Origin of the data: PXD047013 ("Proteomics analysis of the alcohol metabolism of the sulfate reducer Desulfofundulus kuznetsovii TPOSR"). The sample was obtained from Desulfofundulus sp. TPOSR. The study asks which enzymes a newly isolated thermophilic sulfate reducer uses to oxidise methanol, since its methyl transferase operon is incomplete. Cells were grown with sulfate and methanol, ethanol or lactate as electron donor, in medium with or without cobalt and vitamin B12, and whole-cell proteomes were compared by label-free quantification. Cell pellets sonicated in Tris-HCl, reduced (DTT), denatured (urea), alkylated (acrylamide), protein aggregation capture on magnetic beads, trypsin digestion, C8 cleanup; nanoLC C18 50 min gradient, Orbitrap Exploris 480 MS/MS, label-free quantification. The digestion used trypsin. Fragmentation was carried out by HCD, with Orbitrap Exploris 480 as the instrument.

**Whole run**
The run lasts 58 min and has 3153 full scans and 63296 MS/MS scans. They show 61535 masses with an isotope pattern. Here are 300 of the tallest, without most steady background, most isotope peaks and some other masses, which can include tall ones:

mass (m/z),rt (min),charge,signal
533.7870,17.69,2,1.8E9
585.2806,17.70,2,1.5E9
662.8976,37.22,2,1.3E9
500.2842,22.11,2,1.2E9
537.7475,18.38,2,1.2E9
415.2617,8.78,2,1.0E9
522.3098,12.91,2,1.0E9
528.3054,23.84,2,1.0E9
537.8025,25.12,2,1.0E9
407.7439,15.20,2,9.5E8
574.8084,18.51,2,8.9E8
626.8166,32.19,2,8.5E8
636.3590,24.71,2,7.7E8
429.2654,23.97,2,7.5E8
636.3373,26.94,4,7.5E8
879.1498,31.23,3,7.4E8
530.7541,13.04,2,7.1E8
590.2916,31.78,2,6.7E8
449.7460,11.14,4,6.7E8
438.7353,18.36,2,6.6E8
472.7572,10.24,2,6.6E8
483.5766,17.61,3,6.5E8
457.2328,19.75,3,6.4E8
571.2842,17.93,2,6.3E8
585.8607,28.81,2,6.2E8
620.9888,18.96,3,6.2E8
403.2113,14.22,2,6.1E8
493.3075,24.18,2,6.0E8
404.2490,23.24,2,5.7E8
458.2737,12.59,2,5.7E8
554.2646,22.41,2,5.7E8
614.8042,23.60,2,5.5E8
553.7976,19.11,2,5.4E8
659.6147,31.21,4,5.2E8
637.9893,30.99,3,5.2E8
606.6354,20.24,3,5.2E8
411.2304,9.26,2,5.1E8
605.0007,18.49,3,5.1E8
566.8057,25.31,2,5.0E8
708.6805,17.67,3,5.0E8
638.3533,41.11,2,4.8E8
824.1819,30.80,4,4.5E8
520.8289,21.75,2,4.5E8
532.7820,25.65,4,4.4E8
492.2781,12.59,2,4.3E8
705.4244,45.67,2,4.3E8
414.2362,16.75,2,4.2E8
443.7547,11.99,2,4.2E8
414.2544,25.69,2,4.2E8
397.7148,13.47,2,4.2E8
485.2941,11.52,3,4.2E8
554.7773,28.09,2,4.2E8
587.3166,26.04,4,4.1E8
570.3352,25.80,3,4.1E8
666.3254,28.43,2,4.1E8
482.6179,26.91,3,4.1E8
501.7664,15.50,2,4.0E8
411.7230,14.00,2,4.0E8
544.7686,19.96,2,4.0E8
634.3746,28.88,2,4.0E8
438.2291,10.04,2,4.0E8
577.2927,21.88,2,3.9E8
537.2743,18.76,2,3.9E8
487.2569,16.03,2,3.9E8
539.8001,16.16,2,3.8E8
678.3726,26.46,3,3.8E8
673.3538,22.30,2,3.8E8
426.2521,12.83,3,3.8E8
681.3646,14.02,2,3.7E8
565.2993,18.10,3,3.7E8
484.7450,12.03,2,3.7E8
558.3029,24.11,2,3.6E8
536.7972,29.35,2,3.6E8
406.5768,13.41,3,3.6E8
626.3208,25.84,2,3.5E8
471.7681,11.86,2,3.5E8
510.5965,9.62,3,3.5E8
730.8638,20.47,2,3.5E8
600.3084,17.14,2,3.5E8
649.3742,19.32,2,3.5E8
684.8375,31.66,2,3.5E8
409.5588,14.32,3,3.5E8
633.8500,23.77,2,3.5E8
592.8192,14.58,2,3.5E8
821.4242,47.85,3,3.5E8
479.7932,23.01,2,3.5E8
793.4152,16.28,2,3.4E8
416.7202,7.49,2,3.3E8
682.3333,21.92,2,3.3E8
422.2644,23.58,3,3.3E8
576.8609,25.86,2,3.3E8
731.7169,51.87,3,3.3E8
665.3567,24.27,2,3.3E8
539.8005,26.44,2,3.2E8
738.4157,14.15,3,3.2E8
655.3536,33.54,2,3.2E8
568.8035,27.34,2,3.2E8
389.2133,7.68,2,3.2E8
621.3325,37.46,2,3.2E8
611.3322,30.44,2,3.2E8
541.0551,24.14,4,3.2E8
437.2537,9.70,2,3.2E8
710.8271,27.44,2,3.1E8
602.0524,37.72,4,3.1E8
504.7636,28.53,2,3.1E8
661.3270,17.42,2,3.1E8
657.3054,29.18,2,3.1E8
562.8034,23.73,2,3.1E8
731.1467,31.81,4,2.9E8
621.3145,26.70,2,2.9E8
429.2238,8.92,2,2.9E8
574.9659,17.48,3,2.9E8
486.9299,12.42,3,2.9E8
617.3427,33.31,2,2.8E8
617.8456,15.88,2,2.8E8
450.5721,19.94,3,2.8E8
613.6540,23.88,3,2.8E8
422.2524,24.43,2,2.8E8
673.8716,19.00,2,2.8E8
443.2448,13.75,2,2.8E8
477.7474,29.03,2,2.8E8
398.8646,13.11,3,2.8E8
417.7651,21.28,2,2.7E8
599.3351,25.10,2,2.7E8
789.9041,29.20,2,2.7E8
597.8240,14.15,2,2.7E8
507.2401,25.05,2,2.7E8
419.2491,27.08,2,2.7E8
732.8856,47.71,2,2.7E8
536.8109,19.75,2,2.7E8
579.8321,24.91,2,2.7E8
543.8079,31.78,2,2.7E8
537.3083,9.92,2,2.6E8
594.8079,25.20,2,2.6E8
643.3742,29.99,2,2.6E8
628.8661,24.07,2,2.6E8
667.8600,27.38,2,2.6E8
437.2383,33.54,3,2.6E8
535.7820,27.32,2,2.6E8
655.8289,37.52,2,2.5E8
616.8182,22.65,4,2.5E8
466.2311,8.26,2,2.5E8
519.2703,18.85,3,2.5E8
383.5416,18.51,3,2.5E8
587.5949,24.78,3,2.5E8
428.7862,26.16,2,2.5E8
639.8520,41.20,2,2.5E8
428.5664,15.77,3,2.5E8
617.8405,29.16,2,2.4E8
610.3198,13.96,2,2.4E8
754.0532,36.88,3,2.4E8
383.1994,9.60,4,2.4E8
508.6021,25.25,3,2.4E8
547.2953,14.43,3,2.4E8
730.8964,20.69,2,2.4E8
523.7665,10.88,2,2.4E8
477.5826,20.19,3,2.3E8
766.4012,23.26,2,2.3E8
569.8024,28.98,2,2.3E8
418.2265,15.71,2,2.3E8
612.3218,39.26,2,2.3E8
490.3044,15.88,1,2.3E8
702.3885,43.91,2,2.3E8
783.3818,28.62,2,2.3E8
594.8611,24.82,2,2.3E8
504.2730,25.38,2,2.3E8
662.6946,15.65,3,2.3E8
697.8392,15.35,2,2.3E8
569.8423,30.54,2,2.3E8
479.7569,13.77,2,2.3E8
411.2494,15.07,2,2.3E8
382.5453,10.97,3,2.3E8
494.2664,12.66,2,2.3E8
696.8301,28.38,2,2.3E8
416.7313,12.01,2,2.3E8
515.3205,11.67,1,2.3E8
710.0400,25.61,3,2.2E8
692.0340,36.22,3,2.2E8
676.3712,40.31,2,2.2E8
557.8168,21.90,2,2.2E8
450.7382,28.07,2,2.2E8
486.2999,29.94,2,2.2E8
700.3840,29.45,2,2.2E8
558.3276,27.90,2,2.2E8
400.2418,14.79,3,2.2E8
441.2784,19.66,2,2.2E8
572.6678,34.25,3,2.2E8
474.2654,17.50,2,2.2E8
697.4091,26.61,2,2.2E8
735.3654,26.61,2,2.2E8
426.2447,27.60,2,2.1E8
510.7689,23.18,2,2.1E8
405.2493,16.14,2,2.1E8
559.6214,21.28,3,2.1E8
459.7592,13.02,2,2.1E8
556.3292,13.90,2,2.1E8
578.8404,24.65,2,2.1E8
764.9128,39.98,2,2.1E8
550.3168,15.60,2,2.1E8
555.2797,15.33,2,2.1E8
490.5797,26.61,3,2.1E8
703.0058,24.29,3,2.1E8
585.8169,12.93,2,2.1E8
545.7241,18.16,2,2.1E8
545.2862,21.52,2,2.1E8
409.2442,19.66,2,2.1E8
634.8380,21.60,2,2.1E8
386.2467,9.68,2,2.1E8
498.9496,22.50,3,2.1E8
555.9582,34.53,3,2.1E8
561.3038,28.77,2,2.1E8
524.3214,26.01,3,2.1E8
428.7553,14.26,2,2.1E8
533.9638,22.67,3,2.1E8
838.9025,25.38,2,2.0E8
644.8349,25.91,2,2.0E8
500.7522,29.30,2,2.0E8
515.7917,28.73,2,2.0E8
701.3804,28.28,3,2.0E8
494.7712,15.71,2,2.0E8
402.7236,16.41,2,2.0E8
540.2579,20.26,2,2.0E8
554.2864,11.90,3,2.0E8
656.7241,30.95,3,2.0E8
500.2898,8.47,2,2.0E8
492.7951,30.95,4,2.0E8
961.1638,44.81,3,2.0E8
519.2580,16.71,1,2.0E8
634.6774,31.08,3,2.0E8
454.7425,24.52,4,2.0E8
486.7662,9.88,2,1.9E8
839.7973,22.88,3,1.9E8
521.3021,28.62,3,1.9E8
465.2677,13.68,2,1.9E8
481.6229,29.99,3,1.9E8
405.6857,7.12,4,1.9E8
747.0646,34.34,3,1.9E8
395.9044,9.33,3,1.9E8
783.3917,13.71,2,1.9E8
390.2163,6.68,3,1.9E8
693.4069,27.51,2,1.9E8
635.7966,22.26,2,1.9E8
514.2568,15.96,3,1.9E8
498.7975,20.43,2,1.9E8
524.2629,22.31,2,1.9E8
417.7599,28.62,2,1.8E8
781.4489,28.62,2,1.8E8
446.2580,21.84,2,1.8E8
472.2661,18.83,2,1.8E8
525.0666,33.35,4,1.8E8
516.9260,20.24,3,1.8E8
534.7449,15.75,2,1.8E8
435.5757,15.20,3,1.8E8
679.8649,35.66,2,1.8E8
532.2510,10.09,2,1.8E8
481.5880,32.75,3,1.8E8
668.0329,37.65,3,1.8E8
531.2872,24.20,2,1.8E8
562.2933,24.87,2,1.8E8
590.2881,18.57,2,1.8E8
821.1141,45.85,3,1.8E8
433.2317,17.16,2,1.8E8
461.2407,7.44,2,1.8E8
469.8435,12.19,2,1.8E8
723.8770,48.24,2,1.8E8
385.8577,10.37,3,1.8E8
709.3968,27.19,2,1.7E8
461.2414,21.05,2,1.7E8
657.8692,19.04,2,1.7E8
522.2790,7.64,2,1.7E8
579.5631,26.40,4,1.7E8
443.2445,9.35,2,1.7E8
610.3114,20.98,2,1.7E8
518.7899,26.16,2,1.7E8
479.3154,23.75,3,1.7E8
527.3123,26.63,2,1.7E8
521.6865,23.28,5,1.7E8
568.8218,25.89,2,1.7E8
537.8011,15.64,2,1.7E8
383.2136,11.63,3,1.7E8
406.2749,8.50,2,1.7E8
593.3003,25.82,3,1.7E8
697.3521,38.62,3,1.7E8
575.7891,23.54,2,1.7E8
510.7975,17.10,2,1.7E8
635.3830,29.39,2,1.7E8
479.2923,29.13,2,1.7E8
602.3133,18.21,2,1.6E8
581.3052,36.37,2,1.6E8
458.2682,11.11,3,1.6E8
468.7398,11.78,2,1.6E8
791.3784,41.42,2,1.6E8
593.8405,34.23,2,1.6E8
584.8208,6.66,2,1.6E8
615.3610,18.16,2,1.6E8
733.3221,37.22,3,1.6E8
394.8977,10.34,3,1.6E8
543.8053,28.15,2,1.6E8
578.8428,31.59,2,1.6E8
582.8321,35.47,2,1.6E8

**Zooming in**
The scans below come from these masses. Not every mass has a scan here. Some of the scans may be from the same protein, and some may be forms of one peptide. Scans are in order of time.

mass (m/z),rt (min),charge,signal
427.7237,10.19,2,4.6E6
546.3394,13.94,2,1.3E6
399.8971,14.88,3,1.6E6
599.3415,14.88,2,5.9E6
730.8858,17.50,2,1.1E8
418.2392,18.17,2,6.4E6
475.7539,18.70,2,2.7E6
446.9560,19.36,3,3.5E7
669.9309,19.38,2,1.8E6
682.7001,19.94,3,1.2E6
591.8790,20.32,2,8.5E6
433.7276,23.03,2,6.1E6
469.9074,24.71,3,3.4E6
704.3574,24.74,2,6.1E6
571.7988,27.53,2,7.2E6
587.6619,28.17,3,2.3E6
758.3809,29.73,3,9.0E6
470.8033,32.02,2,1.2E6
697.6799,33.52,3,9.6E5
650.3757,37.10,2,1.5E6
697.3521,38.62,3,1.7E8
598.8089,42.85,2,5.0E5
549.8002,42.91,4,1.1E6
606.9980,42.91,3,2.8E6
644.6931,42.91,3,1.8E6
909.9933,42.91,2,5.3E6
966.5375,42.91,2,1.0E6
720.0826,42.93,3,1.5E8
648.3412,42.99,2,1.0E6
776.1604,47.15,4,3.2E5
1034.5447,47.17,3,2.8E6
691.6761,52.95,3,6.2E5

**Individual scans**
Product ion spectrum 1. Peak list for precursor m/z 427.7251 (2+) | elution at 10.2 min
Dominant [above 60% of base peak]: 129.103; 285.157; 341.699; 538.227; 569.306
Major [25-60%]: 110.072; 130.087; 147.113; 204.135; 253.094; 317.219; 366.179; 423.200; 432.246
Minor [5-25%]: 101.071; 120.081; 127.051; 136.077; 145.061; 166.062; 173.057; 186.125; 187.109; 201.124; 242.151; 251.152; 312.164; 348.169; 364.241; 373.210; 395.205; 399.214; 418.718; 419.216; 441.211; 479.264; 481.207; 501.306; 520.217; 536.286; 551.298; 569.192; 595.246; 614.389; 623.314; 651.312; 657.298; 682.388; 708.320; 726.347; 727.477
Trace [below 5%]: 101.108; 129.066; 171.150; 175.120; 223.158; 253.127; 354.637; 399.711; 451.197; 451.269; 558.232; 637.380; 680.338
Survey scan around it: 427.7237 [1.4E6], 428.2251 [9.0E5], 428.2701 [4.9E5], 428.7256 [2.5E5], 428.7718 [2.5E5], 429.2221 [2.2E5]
Leading candidate: GDIHDIGK
Assignment confidence: 99%
From: Methylmalonyl-CoA mutase C-terminal domain-containing protein (SAMN02745219_03409, A0A1M6MDT3, Desulfofundulus thermosubterraneus)
Interpreted peaks:
mz,ion
147.113,y1
204.135,y2
317.219,y3
432.246,y4
569.306,y5
285.157,y5^2+
682.388,y6
341.699,y6^2+
399.214,y7^2+
173.057,b2
423.200,b4
538.227,b5
651.312,b6
129.103,y1-H2O
130.087,y1-NH3
186.125,y2-H2O
187.109,y2-NH3
551.298,y5-H2O
520.217,b5-H2O
145.061,a2
395.205,a4
623.314,a6
418.718,prec-H2O^2+
223.158,internal IH-CO
251.152,internal IH
253.094,internal HD
366.179,internal DIH
479.264,internal IHDI
481.207,internal DIHD
101.108,imm. K
110.072,imm. H

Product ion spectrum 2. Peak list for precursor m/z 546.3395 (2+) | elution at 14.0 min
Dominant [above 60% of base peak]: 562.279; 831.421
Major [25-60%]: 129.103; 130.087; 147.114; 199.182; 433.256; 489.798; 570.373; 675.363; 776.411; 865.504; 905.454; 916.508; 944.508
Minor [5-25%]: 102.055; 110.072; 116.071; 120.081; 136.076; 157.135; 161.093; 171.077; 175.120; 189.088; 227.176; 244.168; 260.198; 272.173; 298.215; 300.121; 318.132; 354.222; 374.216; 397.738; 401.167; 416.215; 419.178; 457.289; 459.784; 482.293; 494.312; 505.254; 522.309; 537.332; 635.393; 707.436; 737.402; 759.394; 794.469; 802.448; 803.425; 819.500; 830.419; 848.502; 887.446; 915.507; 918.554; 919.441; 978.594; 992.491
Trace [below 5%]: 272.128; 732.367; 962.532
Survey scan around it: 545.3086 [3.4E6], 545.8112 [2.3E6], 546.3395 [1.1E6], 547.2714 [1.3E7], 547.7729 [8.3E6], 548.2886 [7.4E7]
Leading candidate: ILASHLGRPK
Assignment confidence: 99%
From: Phosphoglycerate kinase (pgk, A0A1M6C497, Desulfofundulus thermosubterraneus)
Interpreted peaks:
mz,ion
147.114,y1
244.168,y2
457.289,y4
570.373,y5
707.436,y6
354.222,y6^2+
794.469,y7
397.738,y7^2+
865.504,y8
433.256,y8^2+
978.594,y9
489.798,y9^2+
227.176,b2
298.215,b3
522.309,b5
635.393,b6
129.103,y1-H2O
130.087,y1-NH3
199.182,a2
494.312,a5
537.332,prec-H2O^2+
110.072,imm. H

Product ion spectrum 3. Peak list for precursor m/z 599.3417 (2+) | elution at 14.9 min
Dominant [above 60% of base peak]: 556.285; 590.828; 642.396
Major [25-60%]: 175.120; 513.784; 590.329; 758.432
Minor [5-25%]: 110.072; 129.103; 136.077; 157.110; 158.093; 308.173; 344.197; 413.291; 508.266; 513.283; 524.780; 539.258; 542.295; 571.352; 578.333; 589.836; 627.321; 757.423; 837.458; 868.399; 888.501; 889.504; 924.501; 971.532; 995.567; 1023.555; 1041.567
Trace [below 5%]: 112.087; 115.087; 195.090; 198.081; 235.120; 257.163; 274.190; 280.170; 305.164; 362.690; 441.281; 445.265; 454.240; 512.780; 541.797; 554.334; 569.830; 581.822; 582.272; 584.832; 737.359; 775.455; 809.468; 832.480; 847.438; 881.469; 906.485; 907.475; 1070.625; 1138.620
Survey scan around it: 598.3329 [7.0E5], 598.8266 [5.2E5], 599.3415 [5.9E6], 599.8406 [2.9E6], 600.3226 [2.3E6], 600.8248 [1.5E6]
Leading candidate: RGQVDAPLSVR
Assignment confidence: 99%
From: NADPH-dependent glutamate synthase beta chain (SAMN02745219_00284, A0A1M6B2G6, Desulfofundulus thermosubterraneus)
Interpreted peaks:
mz,ion
175.120,y1
274.190,y2
571.352,y5
642.396,y6
757.423,y7
1041.567,y10
556.285,b5
627.321,b6
362.690,b7^2+
837.458,b8
924.501,b9
1023.555,b10
157.110,y1-H2O
158.093,y1-NH3
257.163,y2-NH3
344.197,y3-NH3
554.334,y5-NH3
512.780,y10-NH3^2+
539.258,b5-NH3
305.164,b6-H2O^2+
906.485,b9-H2O
907.475,b9-NH3
454.240,b9-NH3^2+
809.468,a8
995.567,a10
590.329,prec-H2O^2+
590.828,prec-NH3^2+
112.087,imm. R-NH3

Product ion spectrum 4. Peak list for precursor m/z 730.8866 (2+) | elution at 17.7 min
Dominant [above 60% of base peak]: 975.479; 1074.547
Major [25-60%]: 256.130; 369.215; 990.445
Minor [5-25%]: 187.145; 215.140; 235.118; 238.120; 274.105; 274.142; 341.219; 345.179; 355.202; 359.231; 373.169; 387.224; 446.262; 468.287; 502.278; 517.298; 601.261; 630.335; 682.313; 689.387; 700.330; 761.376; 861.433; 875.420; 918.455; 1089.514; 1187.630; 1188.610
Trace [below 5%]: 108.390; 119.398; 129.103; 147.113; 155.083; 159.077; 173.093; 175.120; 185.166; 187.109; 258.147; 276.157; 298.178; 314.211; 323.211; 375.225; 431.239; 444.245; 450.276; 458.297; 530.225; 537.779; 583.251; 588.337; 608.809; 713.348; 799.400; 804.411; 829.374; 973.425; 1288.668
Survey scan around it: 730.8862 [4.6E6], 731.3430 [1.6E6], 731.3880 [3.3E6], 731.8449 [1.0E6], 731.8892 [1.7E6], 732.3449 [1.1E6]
Leading candidate: ATTIVGGGDTAAAVEK
Assignment confidence: 99%
From: Phosphoglycerate kinase (pgk, A0A1M6C497, Desulfofundulus thermosubterraneus)
Interpreted peaks:
mz,ion
147.113,y1
276.157,y2
375.225,y3
446.262,y4
517.298,y5
588.337,y6
689.387,y7
804.411,y8
861.433,y9
918.455,y10
975.479,y11
1074.547,y12
537.779,y12^2+
1187.630,y13
1288.668,y14
173.093,b2
274.142,b3
387.224,b4
129.103,y1-H2O
258.147,y2-H2O
155.083,b2-H2O
256.130,b3-H2O
369.215,b4-H2O
468.287,b5-H2O
359.231,a4
187.145,internal TI-CO
215.140,internal TI
274.105,internal GDT
314.211,internal TIV

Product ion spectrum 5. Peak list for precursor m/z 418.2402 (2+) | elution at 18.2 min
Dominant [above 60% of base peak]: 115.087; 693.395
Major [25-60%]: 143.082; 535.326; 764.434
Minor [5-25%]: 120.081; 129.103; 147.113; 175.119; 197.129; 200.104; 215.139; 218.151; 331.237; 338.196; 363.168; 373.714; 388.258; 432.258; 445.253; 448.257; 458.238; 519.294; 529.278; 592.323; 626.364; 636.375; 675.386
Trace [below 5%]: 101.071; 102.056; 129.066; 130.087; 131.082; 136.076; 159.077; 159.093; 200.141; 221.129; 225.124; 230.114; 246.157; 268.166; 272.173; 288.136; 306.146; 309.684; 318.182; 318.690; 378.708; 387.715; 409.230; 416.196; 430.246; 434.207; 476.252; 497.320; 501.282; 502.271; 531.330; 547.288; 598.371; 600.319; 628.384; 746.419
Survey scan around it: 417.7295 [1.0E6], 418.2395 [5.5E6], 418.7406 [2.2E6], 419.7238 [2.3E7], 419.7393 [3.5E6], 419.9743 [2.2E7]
Leading candidate: AAGTFGLAK
Assignment confidence: 99%
From: Phosphoglycerate kinase (pgk, A0A1M6C497, Desulfofundulus thermosubterraneus)
Interpreted peaks:
mz,ion
147.113,y1
218.151,y2
331.237,y3
388.258,y4
535.326,y5
268.166,y5^2+
636.375,y6
318.690,y6^2+
693.395,y7
764.434,y8
143.082,b2
200.104,b3
129.103,y1-H2O
130.087,y1-NH3
200.141,y2-H2O
309.684,y6-H2O^2+
675.386,y7-H2O
338.196,y7-H2O^2+
746.419,y8-H2O
373.714,y8-H2O^2+
600.319,b7-H2O
115.087,a2
409.230,prec-H2O^2+
101.071,internal AG-CO
129.066,internal AG
131.082,internal GT-CO
159.077,internal GT
230.114,internal AGT
288.136,internal GTF-H2O
306.146,internal GTF
318.182,internal FGL
363.168,internal GTFG
120.081,imm. F

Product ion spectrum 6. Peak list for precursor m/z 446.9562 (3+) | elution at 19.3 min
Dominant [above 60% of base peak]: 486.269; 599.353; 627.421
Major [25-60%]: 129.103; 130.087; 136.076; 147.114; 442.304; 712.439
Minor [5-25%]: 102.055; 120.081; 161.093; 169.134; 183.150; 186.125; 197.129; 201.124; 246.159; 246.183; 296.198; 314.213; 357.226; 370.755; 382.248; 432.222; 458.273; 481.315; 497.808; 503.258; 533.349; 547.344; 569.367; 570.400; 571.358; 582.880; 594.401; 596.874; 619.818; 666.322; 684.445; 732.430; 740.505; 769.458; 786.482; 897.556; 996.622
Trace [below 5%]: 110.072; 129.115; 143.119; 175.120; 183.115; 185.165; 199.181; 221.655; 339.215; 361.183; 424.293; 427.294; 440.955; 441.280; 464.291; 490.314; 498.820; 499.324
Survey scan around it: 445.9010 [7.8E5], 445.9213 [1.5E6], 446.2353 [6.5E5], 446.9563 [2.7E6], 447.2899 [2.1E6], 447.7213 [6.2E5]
Leading candidate: RLSELLGKPVVK
Assignment confidence: 99%
From: Phosphoglycerate kinase (pgk, A0A1M6C497, Desulfofundulus thermosubterraneus)
Interpreted peaks:
mz,ion
147.114,y1
246.183,y2
442.304,y4
221.655,y4^2+
570.400,y5
627.421,y6
314.213,y6^2+
740.505,y7
370.755,y7^2+
427.294,y8^2+
357.226,b3
486.269,b4
599.353,b5
712.439,b6
769.458,b7
897.556,b8
497.808,b9^2+
547.344,b10^2+
596.874,b11^2+
129.103,y1-H2O
130.087,y1-NH3
424.293,y4-H2O
582.880,y11-H2O^2+
339.215,b3-H2O
129.115,a1
458.273,a4
571.358,a5
684.445,a6
440.955,prec-H2O^3+
441.280,prec-NH3^3+
169.134,internal PV-CO
183.115,internal LS-H2O
186.125,internal GK
197.129,internal PV
201.124,internal LS
296.198,internal PVV
382.248,internal GKPV
102.055,imm. E

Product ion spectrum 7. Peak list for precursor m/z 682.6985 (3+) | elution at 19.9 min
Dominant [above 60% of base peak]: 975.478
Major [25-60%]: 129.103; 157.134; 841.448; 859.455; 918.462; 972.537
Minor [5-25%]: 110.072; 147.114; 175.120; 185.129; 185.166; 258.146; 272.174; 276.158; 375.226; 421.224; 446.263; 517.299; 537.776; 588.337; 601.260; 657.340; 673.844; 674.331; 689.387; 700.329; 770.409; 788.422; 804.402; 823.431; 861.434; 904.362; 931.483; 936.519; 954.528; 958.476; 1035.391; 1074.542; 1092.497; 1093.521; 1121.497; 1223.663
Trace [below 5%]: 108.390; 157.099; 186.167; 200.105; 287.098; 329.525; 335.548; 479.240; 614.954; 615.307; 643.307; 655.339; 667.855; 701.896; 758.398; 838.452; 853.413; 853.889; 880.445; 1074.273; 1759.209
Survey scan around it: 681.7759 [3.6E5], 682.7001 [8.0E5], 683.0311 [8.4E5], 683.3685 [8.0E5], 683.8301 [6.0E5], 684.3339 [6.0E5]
Relative to scan 4, this peptide measures about 585.32 Da heavier. Shared peaks include that scan's y6, y7, y8, y9, y10, y11, y12 and y12^2+. Moved by the same mass: scan 4's b2 to 758.398 (b8 here), b3 to 859.455 (b9 here), b4 to 972.537 (b10 here).
Leading candidate: ALADSKATTIVGGGDTAAAVEK
Assignment confidence: 99%
From: Phosphoglycerate kinase (pgk, A0A1M6C497, Desulfofundulus thermosubterraneus)
Interpreted peaks:
mz,ion
147.114,y1
276.158,y2
375.226,y3
446.263,y4
517.299,y5
588.337,y6
689.387,y7
804.402,y8
861.434,y9
918.462,y10
975.478,y11
1074.542,y12
537.776,y12^2+
838.452,y18^2+
931.483,y20^2+
185.129,b2
758.398,b8
859.455,b9
972.537,b10
129.103,y1-H2O
258.146,y2-H2O
479.240,y11-H2O^2+
841.448,b9-H2O
421.224,b9-H2O^2+
954.528,b10-H2O
157.134,a2
157.099,internal VG
287.098,internal GGGD

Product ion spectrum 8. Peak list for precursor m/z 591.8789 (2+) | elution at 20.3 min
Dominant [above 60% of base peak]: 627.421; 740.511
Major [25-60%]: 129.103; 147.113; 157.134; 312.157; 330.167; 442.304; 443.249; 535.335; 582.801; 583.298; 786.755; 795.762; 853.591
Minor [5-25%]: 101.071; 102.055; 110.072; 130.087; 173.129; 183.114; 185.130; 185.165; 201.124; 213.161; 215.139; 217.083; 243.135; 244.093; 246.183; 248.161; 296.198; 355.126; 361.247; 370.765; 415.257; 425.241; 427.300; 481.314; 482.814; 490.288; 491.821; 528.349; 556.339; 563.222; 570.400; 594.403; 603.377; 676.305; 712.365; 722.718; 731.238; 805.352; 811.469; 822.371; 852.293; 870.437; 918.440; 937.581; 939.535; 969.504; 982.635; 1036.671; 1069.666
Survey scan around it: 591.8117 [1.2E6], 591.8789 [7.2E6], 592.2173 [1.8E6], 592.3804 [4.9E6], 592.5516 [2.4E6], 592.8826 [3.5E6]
Relative to scan 6, this peptide measures about 156.10 Da lighter. The peaks in common include scan 6's y1, y2, y4, y5, y6, y7 and y8^2+. Moved by the same mass: that scan's b3 to 201.124 (b2 here), b4 to 330.167 (b3 here), b5 to 443.249 (b4 here), b6 to 556.339 (b5 here).
Leading candidate: LSELLGKPVVK
Assignment confidence: 99%
From: Phosphoglycerate kinase (pgk, A0A1M6C497, Desulfofundulus thermosubterraneus)
Interpreted peaks:
mz,ion
147.113,y1
246.183,y2
442.304,y4
570.400,y5
627.421,y6
740.511,y7
853.591,y8
427.300,y8^2+
982.635,y9
491.821,y9^2+
1069.666,y10
535.335,y10^2+
201.124,b2
330.167,b3
443.249,b4
556.339,b5
937.581,b9
129.103,y1-H2O
130.087,y1-NH3
482.814,y9-H2O^2+
183.114,b2-H2O
312.157,b3-H2O
425.241,b4-H2O
173.129,a2
415.257,a4
215.139,internal EL-CO
217.083,internal SE
243.135,internal EL
296.198,internal PVV
102.055,imm. E

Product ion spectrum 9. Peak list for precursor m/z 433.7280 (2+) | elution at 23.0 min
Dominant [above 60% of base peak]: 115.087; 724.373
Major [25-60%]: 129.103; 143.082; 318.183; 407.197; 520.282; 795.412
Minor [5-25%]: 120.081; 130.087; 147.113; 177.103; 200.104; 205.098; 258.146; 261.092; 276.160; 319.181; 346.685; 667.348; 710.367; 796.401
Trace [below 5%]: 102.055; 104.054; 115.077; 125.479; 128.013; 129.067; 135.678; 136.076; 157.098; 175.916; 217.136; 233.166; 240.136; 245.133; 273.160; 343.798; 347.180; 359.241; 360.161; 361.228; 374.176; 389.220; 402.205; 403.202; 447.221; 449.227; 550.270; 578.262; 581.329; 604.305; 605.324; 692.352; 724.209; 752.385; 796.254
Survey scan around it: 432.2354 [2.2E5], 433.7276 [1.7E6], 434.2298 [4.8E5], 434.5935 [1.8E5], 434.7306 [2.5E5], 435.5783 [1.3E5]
Leading candidate: AAGFLMEK
Assignment confidence: 99%
From: Phosphoglycerate kinase (pgk, A0A1M6C497, Desulfofundulus thermosubterraneus)
Interpreted peaks:
mz,ion
147.113,y1
276.160,y2
407.197,y3
520.282,y4
667.348,y5
724.373,y6
795.412,y7
143.082,b2
200.104,b3
129.103,y1-H2O
130.087,y1-NH3
258.146,y2-H2O
115.087,a2
129.067,internal AG
177.103,internal GF-CO
205.098,internal GF
217.136,internal LM-CO
245.133,internal LM
261.092,internal ME
318.183,internal GFL
374.176,internal LME
389.220,internal AGFL
102.055,imm. E
104.054,imm. M
120.081,imm. F

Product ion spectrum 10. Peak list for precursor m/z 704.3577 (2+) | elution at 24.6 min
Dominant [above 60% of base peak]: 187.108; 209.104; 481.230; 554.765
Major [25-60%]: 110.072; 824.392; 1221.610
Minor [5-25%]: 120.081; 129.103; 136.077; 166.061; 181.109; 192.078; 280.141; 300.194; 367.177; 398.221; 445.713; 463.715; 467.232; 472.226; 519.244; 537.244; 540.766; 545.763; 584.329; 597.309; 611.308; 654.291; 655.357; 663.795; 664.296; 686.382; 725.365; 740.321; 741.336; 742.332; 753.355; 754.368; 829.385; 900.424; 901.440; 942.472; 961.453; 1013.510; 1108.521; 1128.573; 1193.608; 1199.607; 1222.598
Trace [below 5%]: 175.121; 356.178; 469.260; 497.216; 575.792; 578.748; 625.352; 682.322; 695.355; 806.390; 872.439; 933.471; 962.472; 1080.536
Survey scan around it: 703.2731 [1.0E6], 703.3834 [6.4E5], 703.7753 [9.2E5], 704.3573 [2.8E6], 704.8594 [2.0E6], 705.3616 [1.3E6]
Leading candidate: AHASTEGVAHFLPA
Assignment confidence: 99%
From: Phosphoglycerate kinase (pgk, A0A1M6C497, Desulfofundulus thermosubterraneus)
Interpreted peaks:
mz,ion
187.108,y2
300.194,y3
655.357,y6
1128.573,y11
1199.607,y12
209.104,b2
280.141,b3
367.177,b4
654.291,b7
753.355,b8
824.392,b9
961.453,b10
481.230,b10^2+
1108.521,b11
554.765,b11^2+
1221.610,b12
611.308,b12^2+
806.390,b9-H2O
472.226,b10-H2O^2+
545.763,b11-H2O^2+
181.109,a2
725.365,a8
1193.608,a12
695.355,prec-H2O^2+
398.221,internal HFL
469.260,internal AHFL
110.072,imm. H
120.081,imm. F

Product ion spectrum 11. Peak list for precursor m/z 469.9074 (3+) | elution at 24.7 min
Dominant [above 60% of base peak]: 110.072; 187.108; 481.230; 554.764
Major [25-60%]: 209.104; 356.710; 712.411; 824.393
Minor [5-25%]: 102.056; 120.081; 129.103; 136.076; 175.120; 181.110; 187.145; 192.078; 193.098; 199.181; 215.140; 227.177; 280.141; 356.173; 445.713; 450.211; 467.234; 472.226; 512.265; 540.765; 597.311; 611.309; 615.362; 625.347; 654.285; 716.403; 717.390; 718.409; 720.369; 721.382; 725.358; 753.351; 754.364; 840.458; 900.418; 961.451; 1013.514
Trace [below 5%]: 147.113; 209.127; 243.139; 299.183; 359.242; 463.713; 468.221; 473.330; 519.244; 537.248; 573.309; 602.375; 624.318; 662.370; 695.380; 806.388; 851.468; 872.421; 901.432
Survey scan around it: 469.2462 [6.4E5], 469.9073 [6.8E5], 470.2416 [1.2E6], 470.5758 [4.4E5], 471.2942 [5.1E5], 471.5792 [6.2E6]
Same neutral mass as scan 10, in a different charge state and at about the same time. Recurring here: that scan's b7, b8, b9, b10, b10^2+, b11^2+, b12^2+ and y2.
Leading candidate: AHASTEGVAHFLPA
Assignment confidence: 99%
From: Phosphoglycerate kinase (pgk, A0A1M6C497, Desulfofundulus thermosubterraneus)
Interpreted peaks:
mz,ion
187.108,y2
209.104,b2
280.141,b3
468.221,b5
654.285,b7
753.351,b8
824.393,b9
961.451,b10
481.230,b10^2+
554.764,b11^2+
611.309,b12^2+
512.265,y10-H2O^2+
450.211,b5-H2O
806.388,b9-H2O
472.226,b10-H2O^2+
181.110,a2
725.358,a8
356.173,internal AHF
102.056,imm. E
110.072,imm. H
120.081,imm. F

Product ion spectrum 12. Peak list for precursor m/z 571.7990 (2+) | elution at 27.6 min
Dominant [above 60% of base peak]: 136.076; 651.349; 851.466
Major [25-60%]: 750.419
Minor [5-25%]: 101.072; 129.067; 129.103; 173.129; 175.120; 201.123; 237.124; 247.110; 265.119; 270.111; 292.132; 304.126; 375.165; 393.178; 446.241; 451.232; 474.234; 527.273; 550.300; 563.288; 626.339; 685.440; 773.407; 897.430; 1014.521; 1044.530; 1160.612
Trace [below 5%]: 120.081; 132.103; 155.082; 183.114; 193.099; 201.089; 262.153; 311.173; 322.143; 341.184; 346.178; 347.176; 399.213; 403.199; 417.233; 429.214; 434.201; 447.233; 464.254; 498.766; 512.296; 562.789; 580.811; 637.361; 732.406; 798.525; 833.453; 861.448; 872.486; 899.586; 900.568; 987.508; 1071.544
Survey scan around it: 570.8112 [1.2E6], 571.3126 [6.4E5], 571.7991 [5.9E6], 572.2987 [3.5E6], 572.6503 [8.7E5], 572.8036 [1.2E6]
Leading candidate: AGYTVTVFER
Assignment confidence: 99%
From: NADPH-dependent glutamate synthase beta chain (SAMN02745219_00284, A0A1M6B2G6, Desulfofundulus thermosubterraneus)
Interpreted peaks:
mz,ion
175.120,y1
451.232,y3
550.300,y4
651.349,y5
750.419,y6
851.466,y7
1014.521,y8
1071.544,y9
129.067,b2
292.132,b3
393.178,b4
434.201,y3-NH3
732.406,y6-H2O
833.453,y7-H2O
417.233,y7-H2O^2+
498.766,y8-H2O^2+
527.273,y9-H2O^2+
375.165,b4-H2O
474.234,b5-H2O
101.072,a2
562.789,prec-H2O^2+
563.288,prec-NH3^2+
173.129,internal TV-CO
183.114,internal TV-H2O
201.123,internal TV
237.124,internal YT-CO
247.110,internal YT-H2O
265.119,internal YT
322.143,internal GYT
120.081,imm. F
136.076,imm. Y

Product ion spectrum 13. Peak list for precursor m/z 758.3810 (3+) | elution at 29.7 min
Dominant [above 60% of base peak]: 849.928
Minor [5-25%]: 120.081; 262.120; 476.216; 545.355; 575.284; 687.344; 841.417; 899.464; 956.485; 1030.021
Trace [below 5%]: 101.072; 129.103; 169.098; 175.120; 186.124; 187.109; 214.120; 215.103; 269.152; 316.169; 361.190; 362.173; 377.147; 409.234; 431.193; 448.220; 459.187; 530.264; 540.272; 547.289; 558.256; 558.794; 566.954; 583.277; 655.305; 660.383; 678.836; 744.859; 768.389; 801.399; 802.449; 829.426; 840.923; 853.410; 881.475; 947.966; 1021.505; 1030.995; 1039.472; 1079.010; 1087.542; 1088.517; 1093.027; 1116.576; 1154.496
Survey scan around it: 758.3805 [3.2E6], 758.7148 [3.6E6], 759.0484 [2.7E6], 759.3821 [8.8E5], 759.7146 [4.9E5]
Leading candidate: VDFNVPLDQEGNVADDTRIR
Assignment confidence: 99%
From: Phosphoglycerate kinase (pgk, A0A1M6C497, Desulfofundulus thermosubterraneus)
Interpreted peaks:
mz,ion
175.120,y1
545.355,y4
660.383,y5
1116.576,y10
558.794,y10^2+
687.344,y12^2+
744.859,y13^2+
801.399,y14^2+
849.928,y15^2+
899.464,y16^2+
956.485,y17^2+
1030.021,y18^2+
1087.542,y19^2+
215.103,b2
362.173,b3
476.216,b4
575.284,b5
829.426,y7-NH3
678.836,y12-NH3^2+
840.923,y15-H2O^2+
841.417,y15-NH3^2+
947.966,y17-NH3^2+
1021.505,y18-NH3^2+
1079.010,y19-NH3^2+
459.187,b4-NH3
558.256,b5-NH3
655.305,b6-NH3
768.389,b7-NH3
187.109,a2
448.220,a4
547.289,a5
186.124,internal NV-CO
214.120,internal NV
262.120,internal FN
361.190,internal FNV
377.147,internal DFN
583.277,internal PLDQE
101.072,imm. Q
120.081,imm. F

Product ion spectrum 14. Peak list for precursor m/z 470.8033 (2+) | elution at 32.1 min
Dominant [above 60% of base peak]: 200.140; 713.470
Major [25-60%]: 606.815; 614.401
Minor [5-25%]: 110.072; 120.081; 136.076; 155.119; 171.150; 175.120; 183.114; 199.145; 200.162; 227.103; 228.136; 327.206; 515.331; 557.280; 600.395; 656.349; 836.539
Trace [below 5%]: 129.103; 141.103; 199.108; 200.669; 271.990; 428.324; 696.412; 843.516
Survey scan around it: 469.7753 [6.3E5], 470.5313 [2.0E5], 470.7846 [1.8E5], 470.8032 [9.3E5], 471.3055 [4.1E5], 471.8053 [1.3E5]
Leading candidate: NIVVNLLR
Assignment confidence: 75%
From: Methylmalonyl-CoA mutase C-terminal domain-containing protein (SAMN02745219_03409, A0A1M6MDT3, Desulfofundulus thermosubterraneus), if the peptide is right
Interpreted peaks:
mz,ion
175.120,y1
515.331,y4
614.401,y5
713.470,y6
228.136,b2
327.206,b3
200.140,a2
171.150,internal VV-CO
199.145,internal VV

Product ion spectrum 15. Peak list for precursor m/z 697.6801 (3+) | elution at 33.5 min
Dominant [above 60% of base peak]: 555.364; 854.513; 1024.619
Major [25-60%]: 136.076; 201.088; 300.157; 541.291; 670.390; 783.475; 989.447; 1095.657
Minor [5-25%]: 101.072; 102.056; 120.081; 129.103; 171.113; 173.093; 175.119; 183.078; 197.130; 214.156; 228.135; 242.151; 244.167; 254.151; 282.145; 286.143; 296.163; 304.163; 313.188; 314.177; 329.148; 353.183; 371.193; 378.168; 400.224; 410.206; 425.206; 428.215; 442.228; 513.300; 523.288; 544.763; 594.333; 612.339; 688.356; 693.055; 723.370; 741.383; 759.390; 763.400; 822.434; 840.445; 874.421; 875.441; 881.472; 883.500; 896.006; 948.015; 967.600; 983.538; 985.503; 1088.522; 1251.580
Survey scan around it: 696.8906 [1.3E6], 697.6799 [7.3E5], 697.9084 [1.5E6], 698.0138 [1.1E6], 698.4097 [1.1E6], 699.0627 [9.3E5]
Leading candidate: QLAELADVYVN(deam)DAFGTAHR
Assignment confidence: 99%
From: Phosphoglycerate kinase (pgk, A0A1M6C497, Desulfofundulus thermosubterraneus)
Interpreted peaks:
mz,ion
175.119,y1
541.291,y5
688.356,y6
759.390,y7
874.421,y8
989.447,y9
1088.522,y10
544.763,y10^2+
1251.580,y11
242.151,b2
313.188,b3
442.228,b4
741.383,b7
840.445,b8
371.193,y7-H2O^2+
296.163,b3-NH3
425.206,b4-NH3
723.370,b7-H2O
822.434,b8-H2O
985.503,b9-H2O
101.072,a1
214.156,a2
286.143,internal ADV
300.157,internal LAD
378.168,internal DVY
102.056,imm. E
120.081,imm. F
136.076,imm. Y

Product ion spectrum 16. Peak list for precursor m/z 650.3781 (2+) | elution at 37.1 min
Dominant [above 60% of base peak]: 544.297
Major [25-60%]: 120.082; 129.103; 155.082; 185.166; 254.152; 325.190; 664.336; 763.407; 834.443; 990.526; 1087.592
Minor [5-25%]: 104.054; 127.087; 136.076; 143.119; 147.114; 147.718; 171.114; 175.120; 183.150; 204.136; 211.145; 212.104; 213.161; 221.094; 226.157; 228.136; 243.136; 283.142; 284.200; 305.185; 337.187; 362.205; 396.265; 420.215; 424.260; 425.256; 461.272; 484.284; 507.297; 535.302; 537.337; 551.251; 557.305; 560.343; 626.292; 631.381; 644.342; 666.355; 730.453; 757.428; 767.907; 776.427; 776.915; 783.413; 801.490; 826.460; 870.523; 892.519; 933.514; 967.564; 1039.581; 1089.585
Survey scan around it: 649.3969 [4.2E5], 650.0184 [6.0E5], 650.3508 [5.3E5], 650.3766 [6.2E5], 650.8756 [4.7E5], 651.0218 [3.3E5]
Leading candidate: VLPGVAVLMDTGK
Assignment confidence: 90%
From: Phosphoglycerate kinase (pgk, A0A1M6C497, Desulfofundulus thermosubterraneus)
Interpreted peaks:
mz,ion
147.114,y1
204.136,y2
305.185,y3
420.215,y4
551.251,y5
664.336,y6
763.407,y7
834.443,y8
933.514,y9
990.526,y10
1087.592,y11
544.297,y11^2+
213.161,b2
537.337,b6
129.103,y1-H2O
185.166,a2
127.087,internal PG-CO
143.119,internal VA-CO
155.082,internal PG
171.114,internal VA
183.150,internal LP-CO
211.145,internal LP
228.136,internal GVA
254.152,internal PGV
284.200,internal AVL
325.190,internal PGVA
424.260,internal PGVAV
104.054,imm. M
Probable second peptide in the scan: YGLPILSPIDGR [z=2] - y1 175.120, b2 221.094, y5 557.305, y6 644.342, y7 757.428, y9 967.564

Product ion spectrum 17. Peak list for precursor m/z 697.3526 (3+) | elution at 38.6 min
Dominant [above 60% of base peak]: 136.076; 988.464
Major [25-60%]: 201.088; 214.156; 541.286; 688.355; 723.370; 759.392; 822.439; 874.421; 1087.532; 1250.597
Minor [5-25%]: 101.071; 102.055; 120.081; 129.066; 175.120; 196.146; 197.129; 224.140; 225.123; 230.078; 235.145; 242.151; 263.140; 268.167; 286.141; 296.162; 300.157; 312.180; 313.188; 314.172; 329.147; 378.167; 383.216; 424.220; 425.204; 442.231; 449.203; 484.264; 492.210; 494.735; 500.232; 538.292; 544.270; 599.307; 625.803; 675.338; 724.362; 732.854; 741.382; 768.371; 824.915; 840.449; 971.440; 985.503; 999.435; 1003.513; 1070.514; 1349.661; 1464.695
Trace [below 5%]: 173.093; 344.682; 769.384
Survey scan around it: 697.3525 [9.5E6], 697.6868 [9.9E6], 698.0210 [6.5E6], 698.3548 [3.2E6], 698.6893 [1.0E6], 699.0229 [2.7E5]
Relative to scan 15, this peptide measures about 0.98 Da lighter. The peaks in common include scan 15's b4, b7, b8, y1, y5, y6, y7 and y8. Shifted by that mass, divided by the ion's charge: that scan's y9 to 988.464, y10 to 1087.532, y10^2+ to 544.270, y11 to 1250.597.
Leading candidate: QLAELADVYVNDAFGTAHR
Assignment confidence: 99%
From: Phosphoglycerate kinase (pgk, A0A1M6C497, Desulfofundulus thermosubterraneus)
Interpreted peaks:
mz,ion
175.120,y1
312.180,y2
383.216,y3
484.264,y4
541.286,y5
688.355,y6
344.682,y6^2+
759.392,y7
874.421,y8
988.464,y9
494.735,y9^2+
1087.532,y10
544.270,y10^2+
1250.597,y11
625.803,y11^2+
1349.661,y12
675.338,y12^2+
1464.695,y13
732.854,y13^2+
768.371,y14^2+
824.915,y15^2+
242.151,b2
313.188,b3
442.231,b4
741.382,b7
840.449,b8
1003.513,b9
971.440,y9-NH3
1070.514,y10-NH3
224.140,b2-H2O
225.123,b2-NH3
296.162,b3-NH3
424.220,b4-H2O
425.204,b4-NH3
538.292,b5-NH3
723.370,b7-H2O
822.439,b8-H2O
985.503,b9-H2O
101.071,a1
214.156,a2
173.093,internal TA
201.088,internal AE
230.078,internal ND
235.145,internal VY-CO
263.140,internal VY
286.141,internal ADV
300.157,internal LAD
314.172,internal LAE
329.147,internal VND
378.167,internal DVY
449.203,internal ADVY
492.210,internal YVND
102.055,imm. E
120.081,imm. F
136.076,imm. Y

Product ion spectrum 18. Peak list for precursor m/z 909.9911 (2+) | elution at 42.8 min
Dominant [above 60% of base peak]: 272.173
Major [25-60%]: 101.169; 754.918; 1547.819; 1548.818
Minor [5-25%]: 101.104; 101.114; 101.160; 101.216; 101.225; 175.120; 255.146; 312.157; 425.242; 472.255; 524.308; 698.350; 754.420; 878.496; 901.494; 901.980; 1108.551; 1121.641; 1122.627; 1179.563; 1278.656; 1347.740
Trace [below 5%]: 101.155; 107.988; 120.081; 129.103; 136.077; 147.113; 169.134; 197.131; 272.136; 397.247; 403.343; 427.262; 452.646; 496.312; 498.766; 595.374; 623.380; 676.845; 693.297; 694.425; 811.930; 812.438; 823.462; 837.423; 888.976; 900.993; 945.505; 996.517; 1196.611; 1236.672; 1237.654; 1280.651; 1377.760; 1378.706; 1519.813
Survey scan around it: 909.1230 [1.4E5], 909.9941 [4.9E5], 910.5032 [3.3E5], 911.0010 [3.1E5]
Leading candidate: PVDLVVAEAARPEAEPR
Assignment confidence: 99%
From: Phosphoglycerate kinase (pgk, A0A1M6C497, Desulfofundulus thermosubterraneus)
Interpreted peaks:
mz,ion
175.120,y1
272.173,y2
472.255,y4
698.350,y6
996.517,y9
498.766,y9^2+
1196.611,y11
754.420,y14^2+
811.930,y15^2+
197.131,b2
312.157,b3
425.242,b4
524.308,b5
623.380,b6
694.425,b7
823.462,b8
1121.641,b11
1347.740,b13
1547.819,b15
255.146,y2-NH3
837.423,y7-NH3
1108.551,y10-NH3
1278.656,y12-NH3
169.134,a2
397.247,a4
1519.813,a15
900.993,prec-H2O^2+
754.918,y14^2+ isotope
812.438,y15^2+ isotope
1548.818,b15 isotope

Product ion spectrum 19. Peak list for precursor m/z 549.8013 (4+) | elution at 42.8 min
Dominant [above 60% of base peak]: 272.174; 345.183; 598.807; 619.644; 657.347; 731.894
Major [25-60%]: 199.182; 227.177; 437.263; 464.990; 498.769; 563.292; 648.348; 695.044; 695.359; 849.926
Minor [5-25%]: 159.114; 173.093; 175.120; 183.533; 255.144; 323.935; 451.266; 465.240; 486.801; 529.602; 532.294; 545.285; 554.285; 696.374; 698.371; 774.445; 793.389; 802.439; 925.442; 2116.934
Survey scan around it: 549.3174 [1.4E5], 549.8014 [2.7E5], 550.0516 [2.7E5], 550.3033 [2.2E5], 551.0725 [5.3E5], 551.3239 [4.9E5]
Against scan 18, the neutral mass is about 377.21 Da heavier. The two peak together, so the shorter may have broken off the longer in the ion source. Shared peaks include that scan's y1, y2 and y9^2+. Shifted by that mass: that scan's b4 to 802.439 (b7 here).
Leading candidate: LLLPVDLVVAEAARPEAEPR and a calcium ion in place of two protons (+37.947 Da), position not fixed by the fragments
Assignment confidence: 90%
From: Phosphoglycerate kinase (pgk, A0A1M6C497, Desulfofundulus thermosubterraneus)
Interpreted peaks:
mz,ion
175.120,y1
272.174,y2
498.769,y9^2+
563.292,y10^2+
598.807,y11^2+
648.348,y12^2+
619.644,y17^3+
464.990,y17^4+
657.347,y18^3+
695.044,y19^3+
227.177,b2
802.439,b7
255.144,y2-NH3
554.285,y10-H2O^2+
199.182,a2
774.445,a7
465.240,y17^4+ isotope

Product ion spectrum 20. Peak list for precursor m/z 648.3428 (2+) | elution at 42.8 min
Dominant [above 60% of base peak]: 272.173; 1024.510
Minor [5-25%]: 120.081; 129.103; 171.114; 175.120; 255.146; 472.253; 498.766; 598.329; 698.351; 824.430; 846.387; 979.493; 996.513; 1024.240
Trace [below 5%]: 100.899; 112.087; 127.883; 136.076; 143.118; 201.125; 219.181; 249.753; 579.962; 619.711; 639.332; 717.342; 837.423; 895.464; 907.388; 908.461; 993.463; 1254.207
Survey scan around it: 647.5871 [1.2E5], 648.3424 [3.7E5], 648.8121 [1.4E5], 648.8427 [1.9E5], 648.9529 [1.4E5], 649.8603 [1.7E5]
Relative to scan 18, the neutral mass is about 523.30 Da lighter. Shared peaks include scan 18's y1, y2, y4, y6 and y9^2+. Moved by the same mass: scan 18's b13 to 824.430 (b8 here), b15 to 1024.510 (b10 here).
Leading candidate: VAEAARPEAEPR
Assignment confidence: 99%
From: Phosphoglycerate kinase (pgk, A0A1M6C497, Desulfofundulus thermosubterraneus)
Interpreted peaks:
mz,ion
175.120,y1
272.173,y2
472.253,y4
698.351,y6
498.766,y9^2+
171.114,b2
598.329,b6
824.430,b8
895.464,b9
1024.510,b10
255.146,y2-NH3
837.423,y7-NH3
908.461,y8-NH3
979.493,y9-NH3
143.118,a2
996.513,a10
639.332,prec-H2O^2+
112.087,imm. R-NH3

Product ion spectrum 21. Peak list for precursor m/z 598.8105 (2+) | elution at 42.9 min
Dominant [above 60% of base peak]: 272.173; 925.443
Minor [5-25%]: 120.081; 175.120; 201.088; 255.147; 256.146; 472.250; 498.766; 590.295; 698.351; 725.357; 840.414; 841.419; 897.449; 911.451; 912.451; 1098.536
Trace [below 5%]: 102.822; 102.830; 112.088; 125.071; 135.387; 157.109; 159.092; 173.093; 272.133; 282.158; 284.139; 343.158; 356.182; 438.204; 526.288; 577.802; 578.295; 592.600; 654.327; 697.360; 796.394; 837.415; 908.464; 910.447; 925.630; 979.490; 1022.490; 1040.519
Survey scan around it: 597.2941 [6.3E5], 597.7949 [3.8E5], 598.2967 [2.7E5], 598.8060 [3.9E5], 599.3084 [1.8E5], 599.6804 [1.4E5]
Against scan 20, this peptide measures about 99.06 Da lighter. The peaks in common include scan 20's y1, y2, y4, y6 and y9^2+. Shifted by that mass: that scan's b8 to 725.357 (b7 here), b9 to 796.394 (b8 here), b10 to 925.443 (b9 here).
Leading candidate: AEAARPEAEPR
Assignment confidence: 99%
From: Phosphoglycerate kinase (pgk, A0A1M6C497, Desulfofundulus thermosubterraneus)
Interpreted peaks:
mz,ion
175.120,y1
272.173,y2
472.250,y4
698.351,y6
498.766,y9^2+
201.088,b2
343.158,b4
725.357,b7
796.394,b8
925.443,b9
1022.490,b10
157.109,y1-H2O
255.147,y2-NH3
837.415,y7-NH3
908.464,y8-NH3
979.490,y9-NH3
578.295,b6-H2O
173.093,a2
697.360,a7
897.449,a9
590.295,prec-NH3^2+
112.088,imm. R-NH3

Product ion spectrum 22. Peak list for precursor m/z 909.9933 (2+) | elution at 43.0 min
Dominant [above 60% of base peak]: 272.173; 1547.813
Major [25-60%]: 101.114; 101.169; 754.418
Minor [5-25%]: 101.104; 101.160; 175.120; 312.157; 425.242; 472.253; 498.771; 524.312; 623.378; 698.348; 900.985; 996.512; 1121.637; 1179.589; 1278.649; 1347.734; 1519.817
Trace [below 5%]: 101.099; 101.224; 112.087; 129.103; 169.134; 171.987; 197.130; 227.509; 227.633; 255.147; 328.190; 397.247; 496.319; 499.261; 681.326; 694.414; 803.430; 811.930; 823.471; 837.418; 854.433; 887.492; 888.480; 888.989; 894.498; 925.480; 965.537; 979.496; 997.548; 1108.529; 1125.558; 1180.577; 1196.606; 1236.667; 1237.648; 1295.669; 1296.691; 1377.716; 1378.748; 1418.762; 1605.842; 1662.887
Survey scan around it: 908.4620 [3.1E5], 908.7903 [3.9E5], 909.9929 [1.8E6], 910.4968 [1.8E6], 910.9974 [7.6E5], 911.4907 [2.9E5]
The same precursor as scan 18 and at about the same time. The peaks in common include scan 18's y2, y4, y6, y9, y9^2+, y11, y14^2+ and y15^2+.
Leading candidate: PVDLVVAEAARPEAEPR
Assignment confidence: 99%
From: Phosphoglycerate kinase (pgk, A0A1M6C497, Desulfofundulus thermosubterraneus)
Interpreted peaks:
mz,ion
175.120,y1
272.173,y2
472.253,y4
698.348,y6
925.480,y8
996.512,y9
498.771,y9^2+
1125.558,y10
1196.606,y11
1295.669,y12
754.418,y14^2+
811.930,y15^2+
197.130,b2
312.157,b3
425.242,b4
524.312,b5
623.378,b6
694.414,b7
823.471,b8
894.498,b9
965.537,b10
1121.637,b11
1347.734,b13
1418.762,b14
1547.813,b15
255.147,y2-NH3
681.326,y6-NH3
837.418,y7-NH3
979.496,y9-NH3
1108.529,y10-NH3
1179.589,y11-NH3
1278.649,y12-NH3
1377.716,y13-NH3
1605.842,y15-NH3
803.430,y15-NH3^2+
169.134,a2
397.247,a4
1519.817,a15
900.985,prec-H2O^2+
328.190,internal VDL
112.087,imm. R-NH3

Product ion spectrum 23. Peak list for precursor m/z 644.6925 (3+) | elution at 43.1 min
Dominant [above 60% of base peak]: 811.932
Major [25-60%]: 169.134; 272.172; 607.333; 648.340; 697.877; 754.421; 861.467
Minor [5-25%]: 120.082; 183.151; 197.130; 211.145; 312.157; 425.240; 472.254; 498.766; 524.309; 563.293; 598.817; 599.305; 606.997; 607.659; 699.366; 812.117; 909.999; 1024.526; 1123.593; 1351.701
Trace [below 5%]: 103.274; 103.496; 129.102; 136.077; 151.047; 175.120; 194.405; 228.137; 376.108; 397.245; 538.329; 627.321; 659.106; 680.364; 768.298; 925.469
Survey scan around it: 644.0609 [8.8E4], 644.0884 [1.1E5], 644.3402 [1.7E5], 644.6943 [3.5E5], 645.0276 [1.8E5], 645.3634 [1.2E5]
Relative to scan 22, this peptide measures about 113.08 Da heavier. The two peak together, so the shorter may have broken off the longer in the ion source. Shared peaks include scan 22's y1, y2, y4, y9^2+, y14^2+ and y15^2+. Shifted by that mass: that scan's b3 to 425.240 (b4 here), b4 to 538.329 (b5 here).
Leading candidate: LPVDLVVAEAARPEAEPR
Assignment confidence: 99%
From: Phosphoglycerate kinase (pgk, A0A1M6C497, Desulfofundulus thermosubterraneus)
Interpreted peaks:
mz,ion
175.120,y1
272.172,y2
472.254,y4
498.766,y9^2+
563.293,y10^2+
598.817,y11^2+
648.340,y12^2+
697.877,y13^2+
754.421,y14^2+
811.932,y15^2+
861.467,y16^2+
909.999,y17^2+
606.997,y17^3+
211.145,b2
425.240,b4
538.329,b5
183.151,a2
397.245,a4
169.134,internal PV-CO
197.130,internal PV
312.157,internal PVD
524.309,internal PVDLV
607.333,y17^3+ isotope

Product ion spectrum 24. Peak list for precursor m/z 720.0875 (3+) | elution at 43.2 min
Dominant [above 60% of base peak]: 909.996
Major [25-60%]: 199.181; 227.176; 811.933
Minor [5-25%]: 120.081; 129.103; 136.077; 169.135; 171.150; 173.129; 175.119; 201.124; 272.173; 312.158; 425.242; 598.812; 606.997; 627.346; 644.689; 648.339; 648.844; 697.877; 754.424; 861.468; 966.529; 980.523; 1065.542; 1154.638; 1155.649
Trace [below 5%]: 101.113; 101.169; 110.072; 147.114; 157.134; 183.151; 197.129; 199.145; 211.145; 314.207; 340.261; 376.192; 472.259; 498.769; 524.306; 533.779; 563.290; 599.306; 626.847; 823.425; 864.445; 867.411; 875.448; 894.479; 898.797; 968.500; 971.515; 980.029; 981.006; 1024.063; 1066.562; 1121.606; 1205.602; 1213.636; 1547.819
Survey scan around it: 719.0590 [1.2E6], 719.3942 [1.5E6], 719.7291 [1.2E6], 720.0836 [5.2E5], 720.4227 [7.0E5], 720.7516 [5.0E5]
Compared with scan 19, the neutral mass is about 37.94 Da lighter. The peaks in common include scan 19's b2, y1, y2, y9^2+, y10^2+, y11^2+ and y12^2+. Shifted by that mass, divided by the ion's charge: scan 19's y17^3+ to 606.997, y18^3+ to 644.689.
Leading candidate: LLLPVDLVVAEAARPEAEPR
Assignment confidence: 90%
From: Phosphoglycerate kinase (pgk, A0A1M6C497, Desulfofundulus thermosubterraneus)
Interpreted peaks:
mz,ion
175.119,y1
272.173,y2
472.259,y4
498.769,y9^2+
563.290,y10^2+
598.812,y11^2+
648.339,y12^2+
697.877,y13^2+
754.424,y14^2+
811.933,y15^2+
861.468,y16^2+
909.996,y17^2+
606.997,y17^3+
966.529,y18^2+
644.689,y18^3+
227.176,b2
340.261,b3
199.181,a2
169.135,internal PV-CO
171.150,internal VV-CO
183.151,internal LP-CO
197.129,internal PV
199.145,internal VV
211.145,internal LP
312.158,internal PVD
425.242,internal LPVD
648.844,y12^2+ isotope

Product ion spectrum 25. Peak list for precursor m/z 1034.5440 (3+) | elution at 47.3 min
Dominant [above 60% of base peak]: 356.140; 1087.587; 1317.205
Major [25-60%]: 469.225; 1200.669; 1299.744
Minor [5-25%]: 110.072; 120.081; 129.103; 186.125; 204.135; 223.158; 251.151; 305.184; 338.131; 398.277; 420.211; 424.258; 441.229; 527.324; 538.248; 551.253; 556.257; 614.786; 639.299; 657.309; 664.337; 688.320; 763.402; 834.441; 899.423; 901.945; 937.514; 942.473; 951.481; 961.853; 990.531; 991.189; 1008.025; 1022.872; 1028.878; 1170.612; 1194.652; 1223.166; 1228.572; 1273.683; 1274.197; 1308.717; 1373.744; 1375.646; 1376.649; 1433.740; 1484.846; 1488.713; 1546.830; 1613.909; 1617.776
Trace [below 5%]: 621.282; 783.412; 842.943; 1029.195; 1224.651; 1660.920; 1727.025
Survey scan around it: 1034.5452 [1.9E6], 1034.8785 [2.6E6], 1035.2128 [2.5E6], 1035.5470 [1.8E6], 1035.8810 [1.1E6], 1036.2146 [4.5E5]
Compared with scan 16, the neutral mass is about 1801.87 Da heavier. The peaks in common include scan 16's y3, y4, y5, y6, y7, y8, y10 and y11.
Leading candidate: MSHISTGGGASLEFLEGKVLPGVAVLMDTGK
Assignment confidence: 99%
From: Phosphoglycerate kinase (pgk, A0A1M6C497, Desulfofundulus thermosubterraneus)
Interpreted peaks:
mz,ion
204.135,y2
305.184,y3
420.211,y4
551.253,y5
664.337,y6
763.402,y7
834.441,y8
990.531,y10
1087.587,y11
1200.669,y12
1299.744,y13
1484.846,y15
1613.909,y16
1194.652,y24^2+
1223.166,y25^2+
1273.683,y26^2+
1317.205,y27^2+
1373.744,y28^2+
961.853,y29^3+
356.140,b3
469.225,b4
556.257,b5
657.309,b6
1228.572,b13
614.786,b13^2+
1375.646,b14
688.320,b14^2+
1488.713,b15
1617.776,b16
901.945,b18^2+
951.481,b19^2+
1008.025,b20^2+
129.103,y1-H2O
186.125,y2-H2O
1433.740,y29-NH3^2+
338.131,b3-H2O
538.248,b5-H2O
639.299,b6-H2O
942.473,b19-H2O^2+
441.229,a4
1028.878,prec-NH3^3+
223.158,internal HI-CO
251.151,internal HI
398.277,internal GKVL
424.258,internal PGVAV
110.072,imm. H
120.081,imm. F
1376.649,b14 isotope

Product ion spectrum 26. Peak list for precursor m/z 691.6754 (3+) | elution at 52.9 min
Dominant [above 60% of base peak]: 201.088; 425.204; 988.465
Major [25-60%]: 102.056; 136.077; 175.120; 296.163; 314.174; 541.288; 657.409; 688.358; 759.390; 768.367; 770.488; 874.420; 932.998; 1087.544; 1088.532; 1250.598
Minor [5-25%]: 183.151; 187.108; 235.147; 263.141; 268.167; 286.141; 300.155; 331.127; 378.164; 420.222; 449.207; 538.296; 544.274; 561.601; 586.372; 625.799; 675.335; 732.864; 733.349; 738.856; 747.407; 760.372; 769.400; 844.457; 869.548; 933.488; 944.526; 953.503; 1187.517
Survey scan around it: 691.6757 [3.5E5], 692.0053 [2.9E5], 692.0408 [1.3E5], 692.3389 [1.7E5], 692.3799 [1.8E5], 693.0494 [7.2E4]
Relative to scan 17, this peptide measures about 17.03 Da lighter. The peaks in common include scan 17's y9, y10, y10^2+, y11, y11^2+, y12^2+, y13^2+ and y14^2+. Moved by the same mass: scan 17's b3 to 296.163, b4 to 425.204.
Leading candidate: (pyro)-QLAELADVYVNDAFGTAHR
Assignment confidence: 99%
From: Phosphoglycerate kinase (pgk, A0A1M6C497, Desulfofundulus thermosubterraneus)
Interpreted peaks:
mz,ion
175.120,y1
541.288,y5
688.358,y6
759.390,y7
874.420,y8
988.465,y9
1087.544,y10
544.274,y10^2+
1250.598,y11
625.799,y11^2+
675.335,y12^2+
732.864,y13^2+
768.367,y14^2+
296.163,b3
425.204,b4
538.296,b5
268.167,a3
201.088,internal AE
235.147,internal VY-CO
263.141,internal VY
286.141,internal ADV
300.155,internal LAD
314.174,internal LAE
449.207,internal ADVY
102.056,imm. E
136.077,imm. Y
Probable second peptide in the scan: TNDVAGDGTTTATVLAQAIVR [z=3] - b3 331.127, y5 586.372, y6 657.409, y7 770.488

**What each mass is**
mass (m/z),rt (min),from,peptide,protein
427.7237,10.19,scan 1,GDIHDIGK,Methylmalonyl-CoA mutase C-terminal domain-containing protein (A0A1M6MDT3)
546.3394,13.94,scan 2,ILASHLGRPK,pgk
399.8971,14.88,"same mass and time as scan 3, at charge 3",RGQVDAPLSVR,NADPH-dependent glutamate synthase beta chain (A0A1M6B2G6)
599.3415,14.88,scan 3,RGQVDAPLSVR,NADPH-dependent glutamate synthase beta chain (A0A1M6B2G6)
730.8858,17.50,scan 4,ATTIVGGGDTAAAVEK,pgk
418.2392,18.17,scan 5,AAGTFGLAK,pgk
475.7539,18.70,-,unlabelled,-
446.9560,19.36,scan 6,RLSELLGKPVVK,pgk
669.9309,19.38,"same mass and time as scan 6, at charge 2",RLSELLGKPVVK,pgk
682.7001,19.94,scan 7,ALADSKATTIVGGGDTAAAVEK,pgk
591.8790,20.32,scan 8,LSELLGKPVVK,pgk
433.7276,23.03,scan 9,AAGFLMEK,pgk
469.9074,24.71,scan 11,AHASTEGVAHFLPA,pgk
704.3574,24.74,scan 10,AHASTEGVAHFLPA,pgk
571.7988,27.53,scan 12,AGYTVTVFER,NADPH-dependent glutamate synthase beta chain (A0A1M6B2G6)
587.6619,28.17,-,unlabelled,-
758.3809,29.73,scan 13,VDFNVPLDQEGNVADDTRIR,pgk
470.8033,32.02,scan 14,NIVVNLLR (uncertain),"Methylmalonyl-CoA mutase C-terminal domain-containing protein (A0A1M6MDT3), if the peptide is right"
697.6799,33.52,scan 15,QLAELADVYVN(deam)DAFGTAHR,pgk
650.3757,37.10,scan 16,VLPGVAVLMDTGK,pgk
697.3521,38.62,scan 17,QLAELADVYVNDAFGTAHR,pgk
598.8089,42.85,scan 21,AEAARPEAEPR,pgk
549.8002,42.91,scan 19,"LLLPVDLVVAEAARPEAEPR, carrying a calcium ion in place of two protons (+37.947 Da) at an undetermined site",pgk
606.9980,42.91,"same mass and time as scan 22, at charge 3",PVDLVVAEAARPEAEPR,pgk
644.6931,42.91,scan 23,LPVDLVVAEAARPEAEPR,pgk
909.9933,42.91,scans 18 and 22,PVDLVVAEAARPEAEPR,pgk
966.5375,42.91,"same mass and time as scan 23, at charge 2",LPVDLVVAEAARPEAEPR,pgk
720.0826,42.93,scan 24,LLLPVDLVVAEAARPEAEPR,pgk
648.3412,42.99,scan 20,VAEAARPEAEPR,pgk
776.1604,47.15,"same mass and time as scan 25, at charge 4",MSHISTGGGASLEFLEGKVLPGVAVLMDTGK,pgk
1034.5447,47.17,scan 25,MSHISTGGGASLEFLEGKVLPGVAVLMDTGK,pgk
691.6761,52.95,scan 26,(pyro)-QLAELADVYVNDAFGTAHR,pgk

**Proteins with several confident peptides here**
- Scans 2, 4, 5, 6, 7, 8, 9, 10, 11, 13, 15, 16, 17, 18, 19, 20, 21, 22, 23, 24, 25 and 26: 17 peptides of Phosphoglycerate kinase (pgk, A0A1M6C497, Desulfofundulus thermosubterraneus). These scans cover residues 19-38, 55-64, 79-90, 133-173, 260-279, 328-358 and 365-395 of its 395 residues.
- Scans 3 and 12: 2 peptides of NADPH-dependent glutamate synthase beta chain (SAMN02745219_00284, A0A1M6B2G6, Desulfofundulus thermosubterraneus). These scans cover residues 61-71 and 119-128 of its 678 residues.